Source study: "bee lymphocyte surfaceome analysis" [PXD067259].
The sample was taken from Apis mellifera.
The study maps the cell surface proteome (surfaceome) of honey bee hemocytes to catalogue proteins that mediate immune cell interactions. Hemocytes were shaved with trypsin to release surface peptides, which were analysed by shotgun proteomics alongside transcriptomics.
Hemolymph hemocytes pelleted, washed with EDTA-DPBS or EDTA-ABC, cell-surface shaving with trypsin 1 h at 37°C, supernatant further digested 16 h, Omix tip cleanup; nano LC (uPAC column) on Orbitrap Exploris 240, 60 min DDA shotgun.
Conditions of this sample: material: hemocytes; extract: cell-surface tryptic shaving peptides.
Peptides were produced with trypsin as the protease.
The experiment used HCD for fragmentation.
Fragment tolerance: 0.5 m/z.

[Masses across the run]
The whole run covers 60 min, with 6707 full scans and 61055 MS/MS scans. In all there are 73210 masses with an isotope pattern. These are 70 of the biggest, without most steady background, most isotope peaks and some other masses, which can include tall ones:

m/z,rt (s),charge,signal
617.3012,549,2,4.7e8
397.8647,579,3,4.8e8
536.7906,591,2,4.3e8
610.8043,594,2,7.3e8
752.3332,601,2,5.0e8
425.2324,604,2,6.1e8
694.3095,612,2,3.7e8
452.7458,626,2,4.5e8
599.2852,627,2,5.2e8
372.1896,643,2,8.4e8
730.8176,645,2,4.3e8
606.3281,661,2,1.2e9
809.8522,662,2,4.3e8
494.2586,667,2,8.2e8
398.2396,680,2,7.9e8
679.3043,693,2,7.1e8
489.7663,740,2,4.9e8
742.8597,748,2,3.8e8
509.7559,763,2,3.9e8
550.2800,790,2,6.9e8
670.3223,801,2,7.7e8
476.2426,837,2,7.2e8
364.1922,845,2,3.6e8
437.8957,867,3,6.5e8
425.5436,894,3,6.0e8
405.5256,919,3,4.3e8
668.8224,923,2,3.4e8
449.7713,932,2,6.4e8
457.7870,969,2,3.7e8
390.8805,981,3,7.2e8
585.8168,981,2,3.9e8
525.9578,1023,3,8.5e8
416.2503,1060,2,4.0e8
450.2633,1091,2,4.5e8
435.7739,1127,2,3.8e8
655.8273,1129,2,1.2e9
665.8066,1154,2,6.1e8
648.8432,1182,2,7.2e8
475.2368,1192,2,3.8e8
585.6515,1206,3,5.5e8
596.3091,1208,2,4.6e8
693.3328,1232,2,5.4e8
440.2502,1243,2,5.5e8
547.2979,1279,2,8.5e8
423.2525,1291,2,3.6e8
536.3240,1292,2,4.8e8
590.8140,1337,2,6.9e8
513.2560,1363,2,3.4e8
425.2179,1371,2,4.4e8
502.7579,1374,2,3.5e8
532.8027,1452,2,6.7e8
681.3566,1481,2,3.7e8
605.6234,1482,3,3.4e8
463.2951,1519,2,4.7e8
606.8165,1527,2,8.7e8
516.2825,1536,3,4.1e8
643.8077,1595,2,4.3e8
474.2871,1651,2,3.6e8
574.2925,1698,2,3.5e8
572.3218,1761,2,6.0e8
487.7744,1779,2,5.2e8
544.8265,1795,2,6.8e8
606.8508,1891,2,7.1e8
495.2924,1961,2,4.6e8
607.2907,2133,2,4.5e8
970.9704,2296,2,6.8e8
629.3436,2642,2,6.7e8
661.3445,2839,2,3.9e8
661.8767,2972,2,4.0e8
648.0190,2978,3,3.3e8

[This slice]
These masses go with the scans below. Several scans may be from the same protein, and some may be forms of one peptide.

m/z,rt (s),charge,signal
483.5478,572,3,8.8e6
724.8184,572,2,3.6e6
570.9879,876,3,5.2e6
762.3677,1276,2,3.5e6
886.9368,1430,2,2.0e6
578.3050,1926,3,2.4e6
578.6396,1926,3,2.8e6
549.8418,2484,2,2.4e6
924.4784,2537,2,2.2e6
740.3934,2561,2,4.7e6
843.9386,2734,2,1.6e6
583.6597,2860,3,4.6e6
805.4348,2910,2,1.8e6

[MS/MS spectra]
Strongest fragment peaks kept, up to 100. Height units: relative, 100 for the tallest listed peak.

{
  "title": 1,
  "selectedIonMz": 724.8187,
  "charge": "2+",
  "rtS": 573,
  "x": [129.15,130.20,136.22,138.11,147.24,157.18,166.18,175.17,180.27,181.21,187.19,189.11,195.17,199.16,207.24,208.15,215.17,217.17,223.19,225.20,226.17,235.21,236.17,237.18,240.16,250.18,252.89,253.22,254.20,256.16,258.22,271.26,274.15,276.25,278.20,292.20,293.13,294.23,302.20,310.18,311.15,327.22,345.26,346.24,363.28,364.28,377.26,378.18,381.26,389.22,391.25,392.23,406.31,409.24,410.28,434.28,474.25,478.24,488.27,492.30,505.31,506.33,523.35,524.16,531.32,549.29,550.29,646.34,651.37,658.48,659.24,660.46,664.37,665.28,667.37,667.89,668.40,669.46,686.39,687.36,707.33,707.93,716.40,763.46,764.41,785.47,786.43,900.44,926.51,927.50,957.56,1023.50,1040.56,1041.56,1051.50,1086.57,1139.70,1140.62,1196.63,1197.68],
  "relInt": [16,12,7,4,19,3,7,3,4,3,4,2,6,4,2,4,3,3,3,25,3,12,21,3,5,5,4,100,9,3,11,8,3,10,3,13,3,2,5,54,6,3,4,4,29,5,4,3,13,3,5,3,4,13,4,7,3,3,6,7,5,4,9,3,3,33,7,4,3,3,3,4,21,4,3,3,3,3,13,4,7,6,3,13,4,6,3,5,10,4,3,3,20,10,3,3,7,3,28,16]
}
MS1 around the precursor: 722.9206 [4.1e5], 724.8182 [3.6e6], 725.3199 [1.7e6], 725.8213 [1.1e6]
Best candidate: DHGVNYVDGESEK - very high
Protein: Leucine-rich repeat-containing protein 26 (100576745, A0A7M7GJG6)
Fragment annotation: 129.15: y1-H2O; 136.22: immonium Y; 147.24: y1; 225.20: a2; 235.21: b2-H2O; 236.17: b2-NH3; 253.22: b2; 258.22: y2-H2O; 276.25: y2; 292.20: b3-H2O; 310.18: b3; 345.26: y3-H2O; 363.28: y3; 364.28: y3+i; 381.26: a4; 391.25: b4-H2O; 409.24: b4; 410.28: b4+i; 492.30: y4; 505.31: b5-H2O; 523.35: b5; 524.16: b5+i; 531.32: y5-H2O; 549.29: y5; 550.29: y5+i; 646.34: y6-H2O; 664.37: y6; 665.28: y6+i; 668.40: b6-H2O; 686.39: b6; 687.36: b6+i; 763.46: y7; 764.41: y7+i; 785.47: b7; 786.43: b7+i; 900.44: b8; 926.51: y8; 927.50: y8+i; 957.56: b9; 1023.50: y9-NH3; 1040.56: y9; 1041.56: y9+i; 1086.57: b10; 1139.70: y10; 1140.62: y10+i; 1196.63: y11; 1197.68: y11+i

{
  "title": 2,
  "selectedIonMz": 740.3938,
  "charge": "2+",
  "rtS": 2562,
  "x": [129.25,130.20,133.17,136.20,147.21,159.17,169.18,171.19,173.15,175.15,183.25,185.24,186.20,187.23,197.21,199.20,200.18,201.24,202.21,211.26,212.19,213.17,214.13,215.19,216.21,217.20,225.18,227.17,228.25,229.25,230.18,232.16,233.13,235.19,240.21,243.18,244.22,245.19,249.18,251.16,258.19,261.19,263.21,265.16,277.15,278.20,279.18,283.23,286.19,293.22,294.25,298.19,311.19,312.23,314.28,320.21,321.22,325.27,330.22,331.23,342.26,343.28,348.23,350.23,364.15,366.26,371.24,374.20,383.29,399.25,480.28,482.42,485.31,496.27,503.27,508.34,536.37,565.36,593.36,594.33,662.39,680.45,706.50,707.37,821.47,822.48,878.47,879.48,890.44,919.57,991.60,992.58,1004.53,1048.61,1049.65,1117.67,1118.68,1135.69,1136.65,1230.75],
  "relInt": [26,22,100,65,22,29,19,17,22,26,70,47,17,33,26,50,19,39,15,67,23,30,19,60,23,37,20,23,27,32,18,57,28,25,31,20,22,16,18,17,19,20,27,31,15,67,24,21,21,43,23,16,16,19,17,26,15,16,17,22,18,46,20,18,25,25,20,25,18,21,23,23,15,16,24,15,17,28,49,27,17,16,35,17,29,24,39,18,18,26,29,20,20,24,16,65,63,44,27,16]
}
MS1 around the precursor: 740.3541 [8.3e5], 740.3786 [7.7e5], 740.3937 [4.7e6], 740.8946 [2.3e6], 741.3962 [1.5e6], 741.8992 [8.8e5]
Best candidate: INDIHLDGLGSLVN - very high
Protein: Leucine-rich repeat-containing protein 26 (100576745, A0A7M7GJG6)
Fragment annotation: 133.17: y1; 211.26: b2-NH3; 215.19: y2-NH3; 228.25: b2; 232.16: y2; 325.27: b3-H2O; 343.28: b3; 565.36: a5; 593.36: b5; 706.50: b6; 707.37: b6+i; 821.47: b7; 878.47: b8; 879.48: b8+i; 991.60: b9; 992.58: b9+i; 1048.61: b10; 1049.65: b10+i; 1117.67: b11-H2O; 1135.69: b11; 1136.65: b11+i; 1230.75: b12-H2O

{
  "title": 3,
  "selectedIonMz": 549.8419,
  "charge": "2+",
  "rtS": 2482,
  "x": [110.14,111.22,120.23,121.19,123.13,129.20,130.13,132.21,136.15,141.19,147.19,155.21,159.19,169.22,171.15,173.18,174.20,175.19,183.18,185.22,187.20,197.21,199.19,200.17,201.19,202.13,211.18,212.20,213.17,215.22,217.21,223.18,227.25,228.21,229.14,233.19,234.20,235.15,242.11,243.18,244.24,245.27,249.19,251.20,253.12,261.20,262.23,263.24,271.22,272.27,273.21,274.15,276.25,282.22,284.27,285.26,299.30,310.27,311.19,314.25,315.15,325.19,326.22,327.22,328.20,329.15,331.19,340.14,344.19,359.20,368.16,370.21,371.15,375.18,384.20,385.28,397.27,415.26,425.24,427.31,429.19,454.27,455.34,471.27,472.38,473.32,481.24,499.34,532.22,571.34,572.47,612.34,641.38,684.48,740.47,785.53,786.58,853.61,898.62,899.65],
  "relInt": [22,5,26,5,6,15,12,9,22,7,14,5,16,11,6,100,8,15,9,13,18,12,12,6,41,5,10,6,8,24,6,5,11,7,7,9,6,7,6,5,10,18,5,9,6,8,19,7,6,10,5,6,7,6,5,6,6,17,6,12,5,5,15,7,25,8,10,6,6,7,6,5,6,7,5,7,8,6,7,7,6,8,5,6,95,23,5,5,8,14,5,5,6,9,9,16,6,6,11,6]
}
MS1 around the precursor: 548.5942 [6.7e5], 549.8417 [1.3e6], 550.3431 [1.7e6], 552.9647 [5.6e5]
Best candidate: SILTIVPLDK - very high
Protein: Fasciclin-2 isoform X1 (409849, A0A7M7LME1)
Fragment annotation: 129.20: y1-H2O; 147.19: y1; 173.18: a2; 183.18: b2-H2O; 201.19: b2; 262.23: y2; 314.25: b3; 397.27: b4-H2O; 415.26: b4; 472.38: y4; 473.32: y4+i; 571.34: y5; 572.47: y5+i; 684.48: y6; 785.53: y7; 786.58: y7+i; 898.62: y8; 899.65: y8+i

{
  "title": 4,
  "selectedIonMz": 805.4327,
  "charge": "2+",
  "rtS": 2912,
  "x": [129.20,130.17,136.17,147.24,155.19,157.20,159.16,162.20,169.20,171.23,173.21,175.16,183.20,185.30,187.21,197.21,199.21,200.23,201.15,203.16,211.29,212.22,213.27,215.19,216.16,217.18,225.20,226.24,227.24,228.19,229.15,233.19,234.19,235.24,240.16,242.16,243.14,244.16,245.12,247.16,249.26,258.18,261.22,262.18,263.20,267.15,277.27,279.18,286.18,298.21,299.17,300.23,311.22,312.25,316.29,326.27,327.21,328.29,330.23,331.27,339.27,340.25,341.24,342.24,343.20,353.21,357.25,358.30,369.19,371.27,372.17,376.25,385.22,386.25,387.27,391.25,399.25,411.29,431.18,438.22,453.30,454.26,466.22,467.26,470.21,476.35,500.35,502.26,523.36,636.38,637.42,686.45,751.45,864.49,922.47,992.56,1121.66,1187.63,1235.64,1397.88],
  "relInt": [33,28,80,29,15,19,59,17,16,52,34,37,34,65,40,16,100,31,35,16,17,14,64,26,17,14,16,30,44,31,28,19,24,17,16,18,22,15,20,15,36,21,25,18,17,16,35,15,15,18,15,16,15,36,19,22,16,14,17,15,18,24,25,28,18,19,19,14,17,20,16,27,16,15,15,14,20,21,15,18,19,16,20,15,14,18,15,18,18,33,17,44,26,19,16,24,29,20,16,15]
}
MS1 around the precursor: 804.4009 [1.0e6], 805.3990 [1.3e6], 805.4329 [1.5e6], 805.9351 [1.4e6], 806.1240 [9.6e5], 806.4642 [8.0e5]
Best candidate: LVYLEQLDLSFNR - high
Protein: Leucine-rich repeat-containing protein 26 (100576745, A0A7M7GJG6)
Fragment annotation: 136.17: immonium Y; 157.20: y1-H2O; 175.16: y1; 185.30: a2; 213.27: b2; 376.25: b3; 523.36: y4; 636.38: y5; 637.42: y5+i; 751.45: y6; 864.49: y7; 992.56: y8; 1121.66: y9; 1397.88: y11

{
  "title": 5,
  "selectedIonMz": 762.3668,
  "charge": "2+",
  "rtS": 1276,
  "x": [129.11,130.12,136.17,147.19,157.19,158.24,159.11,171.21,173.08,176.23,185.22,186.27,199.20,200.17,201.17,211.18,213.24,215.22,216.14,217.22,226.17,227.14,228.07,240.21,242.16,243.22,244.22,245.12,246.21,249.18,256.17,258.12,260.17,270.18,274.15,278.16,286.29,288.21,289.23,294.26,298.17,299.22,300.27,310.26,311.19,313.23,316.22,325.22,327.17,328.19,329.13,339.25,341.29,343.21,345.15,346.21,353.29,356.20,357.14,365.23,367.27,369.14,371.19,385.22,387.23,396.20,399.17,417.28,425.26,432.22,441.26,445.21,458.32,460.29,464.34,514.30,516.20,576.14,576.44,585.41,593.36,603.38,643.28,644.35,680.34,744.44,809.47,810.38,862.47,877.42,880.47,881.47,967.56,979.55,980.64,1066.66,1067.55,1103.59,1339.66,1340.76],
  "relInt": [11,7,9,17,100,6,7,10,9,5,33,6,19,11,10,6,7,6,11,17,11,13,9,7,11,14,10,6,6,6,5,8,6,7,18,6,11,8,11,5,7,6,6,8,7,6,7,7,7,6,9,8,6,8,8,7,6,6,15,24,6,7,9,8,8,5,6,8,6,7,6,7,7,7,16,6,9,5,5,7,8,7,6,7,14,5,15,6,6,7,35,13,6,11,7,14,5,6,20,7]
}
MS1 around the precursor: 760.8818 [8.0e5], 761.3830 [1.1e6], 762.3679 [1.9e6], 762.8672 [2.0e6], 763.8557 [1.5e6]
Best candidate: AIGDTSVAESEVSMK - very high
Protein: Leucine-rich repeat-containing protein 26 (100576745, A0A7M7GJG6)
Fragment annotation: 129.11: y1-H2O; 147.19: y1; 157.19: a2; 185.22: b2; 242.16: b3; 260.17: y2-H2O; 278.16: y2; 339.25: b4-H2O; 357.14: b4; 365.23: y3; 458.32: b5; 464.34: y4; 593.36: y5; 644.35: b7; 680.34: y6; 809.47: y7; 810.38: y7+i; 862.47: y8-H2O; 880.47: y8; 881.47: y8+i; 979.55: y9; 980.64: y9+i; 1066.66: y10; 1067.55: y10+i; 1339.66: y13; 1340.76: y13+i

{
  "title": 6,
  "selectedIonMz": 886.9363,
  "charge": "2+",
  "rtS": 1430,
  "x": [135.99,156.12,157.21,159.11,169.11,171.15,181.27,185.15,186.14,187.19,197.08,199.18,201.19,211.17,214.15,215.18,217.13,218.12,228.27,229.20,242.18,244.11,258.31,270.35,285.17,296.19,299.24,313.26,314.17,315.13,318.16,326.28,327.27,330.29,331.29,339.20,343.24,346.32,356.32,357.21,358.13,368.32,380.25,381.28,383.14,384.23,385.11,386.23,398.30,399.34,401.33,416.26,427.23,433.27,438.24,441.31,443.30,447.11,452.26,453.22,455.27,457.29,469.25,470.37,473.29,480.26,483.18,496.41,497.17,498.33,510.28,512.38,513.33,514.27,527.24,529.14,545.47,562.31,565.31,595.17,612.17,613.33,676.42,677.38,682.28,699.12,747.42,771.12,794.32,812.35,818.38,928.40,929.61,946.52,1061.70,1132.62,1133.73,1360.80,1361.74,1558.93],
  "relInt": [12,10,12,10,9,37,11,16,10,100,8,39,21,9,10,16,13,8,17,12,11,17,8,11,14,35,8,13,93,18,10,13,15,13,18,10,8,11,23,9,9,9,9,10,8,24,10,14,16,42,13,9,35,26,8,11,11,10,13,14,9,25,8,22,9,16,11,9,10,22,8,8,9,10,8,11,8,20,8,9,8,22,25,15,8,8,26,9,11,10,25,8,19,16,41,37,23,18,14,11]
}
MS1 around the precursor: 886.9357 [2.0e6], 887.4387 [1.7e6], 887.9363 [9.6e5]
Best candidate: TIPTDLADQAANESQAK - very high
Protein: NSFL1 cofactor p47 isoform X1 (409547, A0A7M7GSJ8)
Fragment annotation: 187.19: a2; 197.08: b2-H2O; 201.19: y2-NH3; 215.18: b2; 346.32: y3; 416.26: y4-NH3; 433.27: y4; 510.28: b5-H2O; 545.47: y5-NH3; 562.31: y5; 613.33: a6; 676.42: y6; 747.42: y7; 818.38: y8; 946.52: y9; 1061.70: y10; 1132.62: y11; 1133.73: y11+i; 1360.80: y13; 1361.74: y13+i; 1558.93: y15

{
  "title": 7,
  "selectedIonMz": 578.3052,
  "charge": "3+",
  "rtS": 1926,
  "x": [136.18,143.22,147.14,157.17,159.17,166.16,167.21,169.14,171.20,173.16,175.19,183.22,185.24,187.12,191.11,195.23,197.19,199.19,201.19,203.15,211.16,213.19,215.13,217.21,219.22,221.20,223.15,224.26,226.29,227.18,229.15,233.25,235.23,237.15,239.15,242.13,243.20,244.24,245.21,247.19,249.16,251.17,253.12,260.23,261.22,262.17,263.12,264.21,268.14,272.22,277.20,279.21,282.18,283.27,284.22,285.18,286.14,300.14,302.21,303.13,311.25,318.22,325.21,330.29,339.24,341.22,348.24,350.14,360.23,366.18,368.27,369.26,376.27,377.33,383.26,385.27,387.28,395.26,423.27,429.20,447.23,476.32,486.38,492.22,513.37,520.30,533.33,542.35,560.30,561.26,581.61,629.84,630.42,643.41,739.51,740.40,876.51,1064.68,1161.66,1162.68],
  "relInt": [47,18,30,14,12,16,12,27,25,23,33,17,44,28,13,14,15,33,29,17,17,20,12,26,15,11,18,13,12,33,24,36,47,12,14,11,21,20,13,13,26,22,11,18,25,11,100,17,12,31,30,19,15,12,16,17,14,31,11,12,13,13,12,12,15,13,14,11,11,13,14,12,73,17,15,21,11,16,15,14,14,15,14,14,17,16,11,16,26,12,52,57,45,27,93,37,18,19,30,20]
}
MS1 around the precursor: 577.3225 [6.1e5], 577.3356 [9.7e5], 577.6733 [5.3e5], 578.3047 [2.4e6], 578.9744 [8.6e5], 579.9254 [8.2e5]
Best candidate: FDLVPPSTHPEQPLR - very high
Protein: Fasciclin-2 isoform X1 (409849, A0A7M7LME1)
Fragment annotation: 157.17: y1-H2O; 175.19: y1; 235.23: a2; 263.12: b2; 348.24: a3; 368.27: y3-NH3; 376.27: b3; 377.33: b3+i; 385.27: y3; 513.37: y4; 581.61: y10(2+); 629.84: y11(2+); 739.51: y6; 740.40: y6+i; 876.51: y7; 1064.68: y9; 1161.66: y10; 1162.68: y10+i

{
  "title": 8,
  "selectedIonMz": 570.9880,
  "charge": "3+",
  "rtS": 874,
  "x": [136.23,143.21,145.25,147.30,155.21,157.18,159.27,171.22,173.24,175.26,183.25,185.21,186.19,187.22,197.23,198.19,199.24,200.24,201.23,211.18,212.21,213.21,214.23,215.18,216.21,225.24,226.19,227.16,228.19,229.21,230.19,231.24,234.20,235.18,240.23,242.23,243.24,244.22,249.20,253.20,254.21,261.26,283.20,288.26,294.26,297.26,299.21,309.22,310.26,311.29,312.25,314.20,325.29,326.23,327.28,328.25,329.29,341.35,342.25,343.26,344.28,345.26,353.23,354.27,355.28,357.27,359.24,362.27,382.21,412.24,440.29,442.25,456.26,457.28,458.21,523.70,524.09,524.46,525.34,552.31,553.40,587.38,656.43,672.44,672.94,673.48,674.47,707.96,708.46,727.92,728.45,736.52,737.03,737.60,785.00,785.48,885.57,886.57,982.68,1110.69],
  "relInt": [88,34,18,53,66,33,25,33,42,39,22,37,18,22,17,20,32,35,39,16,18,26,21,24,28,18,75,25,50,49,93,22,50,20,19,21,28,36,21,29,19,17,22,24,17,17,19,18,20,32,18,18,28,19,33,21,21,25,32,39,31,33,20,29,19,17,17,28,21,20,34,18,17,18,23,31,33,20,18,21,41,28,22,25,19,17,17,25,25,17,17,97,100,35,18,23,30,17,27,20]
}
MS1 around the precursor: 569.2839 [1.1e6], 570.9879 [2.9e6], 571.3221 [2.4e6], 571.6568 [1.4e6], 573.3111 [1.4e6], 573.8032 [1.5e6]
Best candidate: unknown

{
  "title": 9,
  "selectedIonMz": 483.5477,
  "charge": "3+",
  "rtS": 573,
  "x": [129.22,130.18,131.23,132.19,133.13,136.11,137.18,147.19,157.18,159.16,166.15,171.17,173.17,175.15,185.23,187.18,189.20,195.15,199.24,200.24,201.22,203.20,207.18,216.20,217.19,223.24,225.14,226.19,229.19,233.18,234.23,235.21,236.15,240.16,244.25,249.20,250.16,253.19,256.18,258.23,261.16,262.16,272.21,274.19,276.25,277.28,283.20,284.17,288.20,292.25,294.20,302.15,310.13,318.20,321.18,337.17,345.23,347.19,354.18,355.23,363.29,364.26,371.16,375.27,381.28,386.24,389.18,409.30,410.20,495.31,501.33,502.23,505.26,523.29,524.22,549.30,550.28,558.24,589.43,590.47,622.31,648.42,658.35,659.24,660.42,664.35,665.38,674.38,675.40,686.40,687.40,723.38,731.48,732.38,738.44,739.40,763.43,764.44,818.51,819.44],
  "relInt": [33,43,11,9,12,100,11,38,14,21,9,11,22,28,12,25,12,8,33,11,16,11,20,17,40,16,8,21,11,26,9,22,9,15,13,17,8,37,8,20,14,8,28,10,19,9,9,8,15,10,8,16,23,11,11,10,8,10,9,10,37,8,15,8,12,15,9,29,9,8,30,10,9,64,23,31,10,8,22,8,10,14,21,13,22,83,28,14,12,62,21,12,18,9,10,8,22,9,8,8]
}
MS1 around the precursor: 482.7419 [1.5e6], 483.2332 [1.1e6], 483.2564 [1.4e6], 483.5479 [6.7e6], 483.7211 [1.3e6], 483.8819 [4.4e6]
Same neutral mass as scan 1, in a different charge state and at about the same time. Recurring here: that scan's b5, b6, y1, y2, y3, y5, y6 and y7.
Best candidate: DHGVNYVDGESEK - very high
Protein: Leucine-rich repeat-containing protein 26 (100576745, A0A7M7GJG6)
Fragment annotation: 129.22: y1-H2O; 130.18: y1-NH3; 136.11: immonium Y; 147.19: y1; 225.14: a2; 253.19: b2; 258.23: y2-H2O; 276.25: y2; 310.13: b3; 345.23: y3-H2O; 363.29: y3; 364.26: y3+i; 409.30: b4; 410.20: b4+i; 505.26: b5-H2O; 523.29: b5; 524.22: b5+i; 549.30: y5; 550.28: y5+i; 664.35: y6; 665.38: y6+i; 686.40: b6; 687.40: b6+i; 763.43: y7; 764.44: y7+i

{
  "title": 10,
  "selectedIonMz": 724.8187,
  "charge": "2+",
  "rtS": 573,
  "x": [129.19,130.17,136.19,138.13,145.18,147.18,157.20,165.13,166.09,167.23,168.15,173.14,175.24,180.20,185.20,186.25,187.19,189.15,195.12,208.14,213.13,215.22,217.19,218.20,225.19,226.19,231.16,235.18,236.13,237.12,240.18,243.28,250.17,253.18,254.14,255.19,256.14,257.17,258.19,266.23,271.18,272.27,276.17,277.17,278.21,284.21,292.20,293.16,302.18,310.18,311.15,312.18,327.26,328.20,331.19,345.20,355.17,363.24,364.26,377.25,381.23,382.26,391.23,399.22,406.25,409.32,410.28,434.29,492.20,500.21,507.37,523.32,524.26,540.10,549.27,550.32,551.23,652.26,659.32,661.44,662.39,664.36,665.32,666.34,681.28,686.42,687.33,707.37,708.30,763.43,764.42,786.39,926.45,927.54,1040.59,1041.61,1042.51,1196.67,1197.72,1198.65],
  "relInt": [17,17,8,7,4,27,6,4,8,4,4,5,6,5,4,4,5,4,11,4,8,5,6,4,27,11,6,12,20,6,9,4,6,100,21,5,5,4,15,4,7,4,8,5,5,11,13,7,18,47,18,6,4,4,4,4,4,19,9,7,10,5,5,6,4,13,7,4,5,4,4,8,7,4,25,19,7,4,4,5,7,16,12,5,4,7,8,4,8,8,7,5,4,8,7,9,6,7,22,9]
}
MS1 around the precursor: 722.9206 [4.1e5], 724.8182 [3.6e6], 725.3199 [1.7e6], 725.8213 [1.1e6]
Same precursor as scan 1 and at about the same time. Shared peaks include scan 1's y3, y4, y5, y6, y7, y8, y9 and y11.
Best candidate: DHGVNYVDGESEK - very high
Protein: Leucine-rich repeat-containing protein 26 (100576745, A0A7M7GJG6)
Fragment annotation: 129.19: y1-H2O; 130.17: y1-NH3; 136.19: immonium Y; 147.18: y1; 225.19: a2; 235.18: b2-H2O; 236.13: b2-NH3; 253.18: b2; 258.19: y2-H2O; 276.17: y2; 292.20: b3-H2O; 310.18: b3; 345.20: y3-H2O; 363.24: y3; 381.23: a4; 391.23: b4-H2O; 409.32: b4; 492.20: y4; 523.32: b5; 549.27: y5; 664.36: y6; 686.42: b6; 763.43: y7; 926.45: y8; 1040.59: y9; 1196.67: y11

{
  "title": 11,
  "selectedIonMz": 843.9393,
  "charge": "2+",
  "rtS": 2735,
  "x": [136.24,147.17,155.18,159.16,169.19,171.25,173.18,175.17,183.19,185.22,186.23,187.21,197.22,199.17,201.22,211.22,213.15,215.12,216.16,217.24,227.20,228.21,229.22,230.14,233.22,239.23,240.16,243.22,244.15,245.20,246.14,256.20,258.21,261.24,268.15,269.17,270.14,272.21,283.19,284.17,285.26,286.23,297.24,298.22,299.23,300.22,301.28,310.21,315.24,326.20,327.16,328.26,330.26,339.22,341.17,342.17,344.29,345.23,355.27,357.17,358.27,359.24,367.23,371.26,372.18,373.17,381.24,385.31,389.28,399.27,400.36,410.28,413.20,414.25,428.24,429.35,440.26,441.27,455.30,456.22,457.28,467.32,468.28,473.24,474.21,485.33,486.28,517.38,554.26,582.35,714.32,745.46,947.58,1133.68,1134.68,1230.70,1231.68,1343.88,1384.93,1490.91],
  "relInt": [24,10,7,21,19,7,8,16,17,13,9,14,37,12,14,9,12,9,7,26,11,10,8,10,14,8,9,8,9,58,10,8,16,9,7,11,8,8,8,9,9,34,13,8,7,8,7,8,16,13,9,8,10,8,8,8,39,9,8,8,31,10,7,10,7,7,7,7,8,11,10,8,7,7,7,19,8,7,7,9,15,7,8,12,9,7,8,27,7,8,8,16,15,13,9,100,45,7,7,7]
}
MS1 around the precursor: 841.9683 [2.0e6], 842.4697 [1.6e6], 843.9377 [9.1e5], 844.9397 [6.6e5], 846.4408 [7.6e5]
Best candidate: VPFLPGESDLDQLTR - very high
Protein: Cyclin-dependent kinase 7 (LOC412339, A0A7M7L3N4)
Fragment annotation: 169.19: a2; 175.17: y1; 197.22: b2; 258.21: y2-H2O; 326.20: b3-H2O; 344.29: b3; 389.28: y3; 429.35: a4; 457.28: b4; 517.38: y4; 554.26: b5; 745.46: y6; 947.58: y8; 1133.68: y10; 1134.68: y10+i; 1230.70: y11; 1231.68: y11+i; 1343.88: y12; 1490.91: y13

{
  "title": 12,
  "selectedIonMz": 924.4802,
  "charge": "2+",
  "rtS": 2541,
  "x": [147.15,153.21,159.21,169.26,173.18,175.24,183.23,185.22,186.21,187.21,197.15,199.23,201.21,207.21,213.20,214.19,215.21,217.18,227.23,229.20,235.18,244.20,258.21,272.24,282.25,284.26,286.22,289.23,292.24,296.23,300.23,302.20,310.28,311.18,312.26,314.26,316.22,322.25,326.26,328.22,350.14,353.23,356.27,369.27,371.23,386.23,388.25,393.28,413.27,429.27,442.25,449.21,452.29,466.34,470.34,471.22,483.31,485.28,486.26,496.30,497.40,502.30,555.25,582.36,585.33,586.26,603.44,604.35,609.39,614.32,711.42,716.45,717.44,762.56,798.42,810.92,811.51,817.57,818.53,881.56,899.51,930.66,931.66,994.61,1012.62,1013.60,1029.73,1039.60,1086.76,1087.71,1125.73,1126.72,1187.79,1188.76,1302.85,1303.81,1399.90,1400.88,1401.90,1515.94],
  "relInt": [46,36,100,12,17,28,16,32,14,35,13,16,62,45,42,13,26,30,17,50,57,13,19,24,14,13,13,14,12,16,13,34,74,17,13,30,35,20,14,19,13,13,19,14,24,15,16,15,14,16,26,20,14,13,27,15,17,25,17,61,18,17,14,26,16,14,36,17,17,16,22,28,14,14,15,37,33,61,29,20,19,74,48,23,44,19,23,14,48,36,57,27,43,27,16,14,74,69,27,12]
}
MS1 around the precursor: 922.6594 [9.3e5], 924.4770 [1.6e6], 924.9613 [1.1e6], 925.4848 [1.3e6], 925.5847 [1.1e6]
Best candidate: FSVDPDTGVLTITNVNR - very high
Protein: Fasciclin-2 isoform X1 (409849, A0A7M7LME1)
Fragment annotation: 175.24: y1; 207.21: a2; 217.18: b2-H2O; 235.18: b2; 272.24: y2-NH3; 289.23: y2; 316.22: b3-H2O; 388.25: y3; 449.21: b4; 502.30: y4; 603.44: y5; 604.35: y5+i; 716.45: y6; 717.44: y6+i; 762.56: b7; 817.57: y7; 818.53: y7+i; 930.66: y8; 931.66: y8+i; 1029.73: y9; 1086.76: y10; 1087.71: y10+i; 1187.79: y11; 1188.76: y11+i; 1302.85: y12; 1303.81: y12+i; 1399.90: y13; 1400.88: y13+i

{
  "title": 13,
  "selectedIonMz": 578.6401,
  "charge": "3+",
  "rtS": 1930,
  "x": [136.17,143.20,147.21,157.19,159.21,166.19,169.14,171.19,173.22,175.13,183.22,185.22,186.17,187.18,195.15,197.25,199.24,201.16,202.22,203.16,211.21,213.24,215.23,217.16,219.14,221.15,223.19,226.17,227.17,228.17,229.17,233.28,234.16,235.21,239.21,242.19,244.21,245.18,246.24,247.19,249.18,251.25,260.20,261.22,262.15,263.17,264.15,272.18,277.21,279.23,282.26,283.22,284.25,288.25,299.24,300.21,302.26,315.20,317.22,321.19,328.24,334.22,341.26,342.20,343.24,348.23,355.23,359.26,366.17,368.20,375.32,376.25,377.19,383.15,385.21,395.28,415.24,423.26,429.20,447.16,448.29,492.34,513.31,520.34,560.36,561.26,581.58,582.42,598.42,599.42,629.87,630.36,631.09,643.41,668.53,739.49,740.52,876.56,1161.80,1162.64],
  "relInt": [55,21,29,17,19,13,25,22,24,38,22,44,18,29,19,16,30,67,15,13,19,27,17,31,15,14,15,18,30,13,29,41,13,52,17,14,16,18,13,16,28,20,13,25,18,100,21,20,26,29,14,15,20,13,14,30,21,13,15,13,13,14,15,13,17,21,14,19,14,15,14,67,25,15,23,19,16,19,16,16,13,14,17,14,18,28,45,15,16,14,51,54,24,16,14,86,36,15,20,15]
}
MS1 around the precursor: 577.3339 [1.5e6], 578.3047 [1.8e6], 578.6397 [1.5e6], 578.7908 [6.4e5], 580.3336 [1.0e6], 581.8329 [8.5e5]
Best candidate: FDLVPPSTHPEQPLR via the M+1 peak - very high
Protein: Fasciclin-2 isoform X1 (409849, A0A7M7LME1)
Fragment annotation: 157.19: y1-H2O; 175.13: y1; 235.21: a2; 245.18: b2-H2O; 263.17: b2; 288.25: y2; 348.23: a3; 376.25: b3; 385.21: y3; 513.31: y4; 581.58: y10(2+); 629.87: y11(2+); 739.49: y6; 740.52: y6+i; 876.56: y7; 1161.80: y10; 1162.64: y10+i

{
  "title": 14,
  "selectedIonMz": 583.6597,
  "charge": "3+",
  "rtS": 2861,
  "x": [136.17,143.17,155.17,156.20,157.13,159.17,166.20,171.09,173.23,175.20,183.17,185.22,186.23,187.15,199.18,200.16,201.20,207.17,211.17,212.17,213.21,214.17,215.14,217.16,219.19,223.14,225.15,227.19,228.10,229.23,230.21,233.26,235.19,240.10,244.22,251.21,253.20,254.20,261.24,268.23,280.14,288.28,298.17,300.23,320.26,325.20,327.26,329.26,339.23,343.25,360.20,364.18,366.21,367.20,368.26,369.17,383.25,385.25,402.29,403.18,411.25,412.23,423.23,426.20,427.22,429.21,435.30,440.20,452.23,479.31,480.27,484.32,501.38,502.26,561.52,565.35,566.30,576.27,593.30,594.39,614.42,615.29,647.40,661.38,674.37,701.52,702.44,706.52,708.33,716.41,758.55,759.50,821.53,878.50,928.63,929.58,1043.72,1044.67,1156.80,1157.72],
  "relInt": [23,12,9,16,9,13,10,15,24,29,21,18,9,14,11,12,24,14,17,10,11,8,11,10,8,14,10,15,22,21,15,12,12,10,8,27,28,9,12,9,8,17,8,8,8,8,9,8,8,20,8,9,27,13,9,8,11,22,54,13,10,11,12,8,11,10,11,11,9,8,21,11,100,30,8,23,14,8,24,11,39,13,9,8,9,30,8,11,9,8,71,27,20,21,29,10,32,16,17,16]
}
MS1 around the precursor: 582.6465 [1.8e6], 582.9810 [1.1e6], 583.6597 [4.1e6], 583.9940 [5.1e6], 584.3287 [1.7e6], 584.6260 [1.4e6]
Against scan 2, the neutral mass is about 269.18 Da heavier. The peaks in common include that scan's b2, b3, b5, b6, b7 and b8. Moved by the same mass: scan 2's y1 to 402.29 (y3 here), y2 to 501.38 (y4 here).
Best candidate: INDIHLDGLGSLVNLR - very high
Protein: Leucine-rich repeat-containing protein 26 (100576745, A0A7M7GJG6)
Fragment annotation: 175.20: y1; 200.16: a2; 211.17: b2-NH3; 228.10: b2; 288.28: y2; 325.20: b3-H2O; 343.25: b3; 385.25: y3-NH3; 402.29: y3; 403.18: y3+i; 411.25: b7(2+); 484.32: y4-NH3; 501.38: y4; 502.26: y4+i; 565.35: a5; 576.27: b5-NH3; 593.30: b5; 594.39: b5+i; 614.42: y5; 615.29: y5+i; 647.40: y12(2+); 674.37: b13(2+); 701.52: y6; 702.44: y6+i; 706.52: b6; 758.55: y7; 759.50: y7+i; 821.53: b7; 878.50: b8; 928.63: y9; 929.58: y9+i; 1043.72: y10; 1044.67: y10+i; 1156.80: y11; 1157.72: y11+i

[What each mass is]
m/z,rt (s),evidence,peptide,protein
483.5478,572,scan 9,DHGVNYVDGESEK,Leucine-rich repeat-containing protein 26 (A0A7M7GJG6)
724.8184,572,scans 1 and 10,DHGVNYVDGESEK,Leucine-rich repeat-containing protein 26 (A0A7M7GJG6)
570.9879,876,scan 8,unassigned,-
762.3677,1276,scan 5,AIGDTSVAESEVSMK,Leucine-rich repeat-containing protein 26 (A0A7M7GJG6)
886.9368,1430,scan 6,TIPTDLADQAANESQAK,NSFL1 cofactor p47 isoform X1 (A0A7M7GSJ8)
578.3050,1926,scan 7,FDLVPPSTHPEQPLR,Fasciclin-2 isoform X1 (A0A7M7LME1)
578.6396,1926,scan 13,FDLVPPSTHPEQPLR via the M+1 peak,Fasciclin-2 isoform X1 (A0A7M7LME1)
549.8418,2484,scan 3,SILTIVPLDK,Fasciclin-2 isoform X1 (A0A7M7LME1)
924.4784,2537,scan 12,FSVDPDTGVLTITNVNR,Fasciclin-2 isoform X1 (A0A7M7LME1)
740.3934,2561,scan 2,INDIHLDGLGSLVN,Leucine-rich repeat-containing protein 26 (A0A7M7GJG6)
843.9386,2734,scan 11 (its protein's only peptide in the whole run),VPFLPGESDLDQLTR,Cyclin-dependent kinase 7 (A0A7M7L3N4) (rests on one peptide)
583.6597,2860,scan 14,INDIHLDGLGSLVNLR,Leucine-rich repeat-containing protein 26 (A0A7M7GJG6)
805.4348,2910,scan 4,LVYLEQLDLSFNR,Leucine-rich repeat-containing protein 26 (A0A7M7GJG6)

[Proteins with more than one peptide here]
- Scans 1, 2, 4, 5, 9, 10 and 14: 5 peptides of Leucine-rich repeat-containing protein 26 (100576745, A0A7M7GJG6). These scans cover residues 94-109, 129-141, 202-214 and 226-240 of its 303 residues.
- Scans 3, 7, 12 and 13: 3 peptides of Fasciclin-2 isoform X1 (409849, A0A7M7LME1). These scans cover residues 292-308, 497-506 and 553-567 of its 897 residues.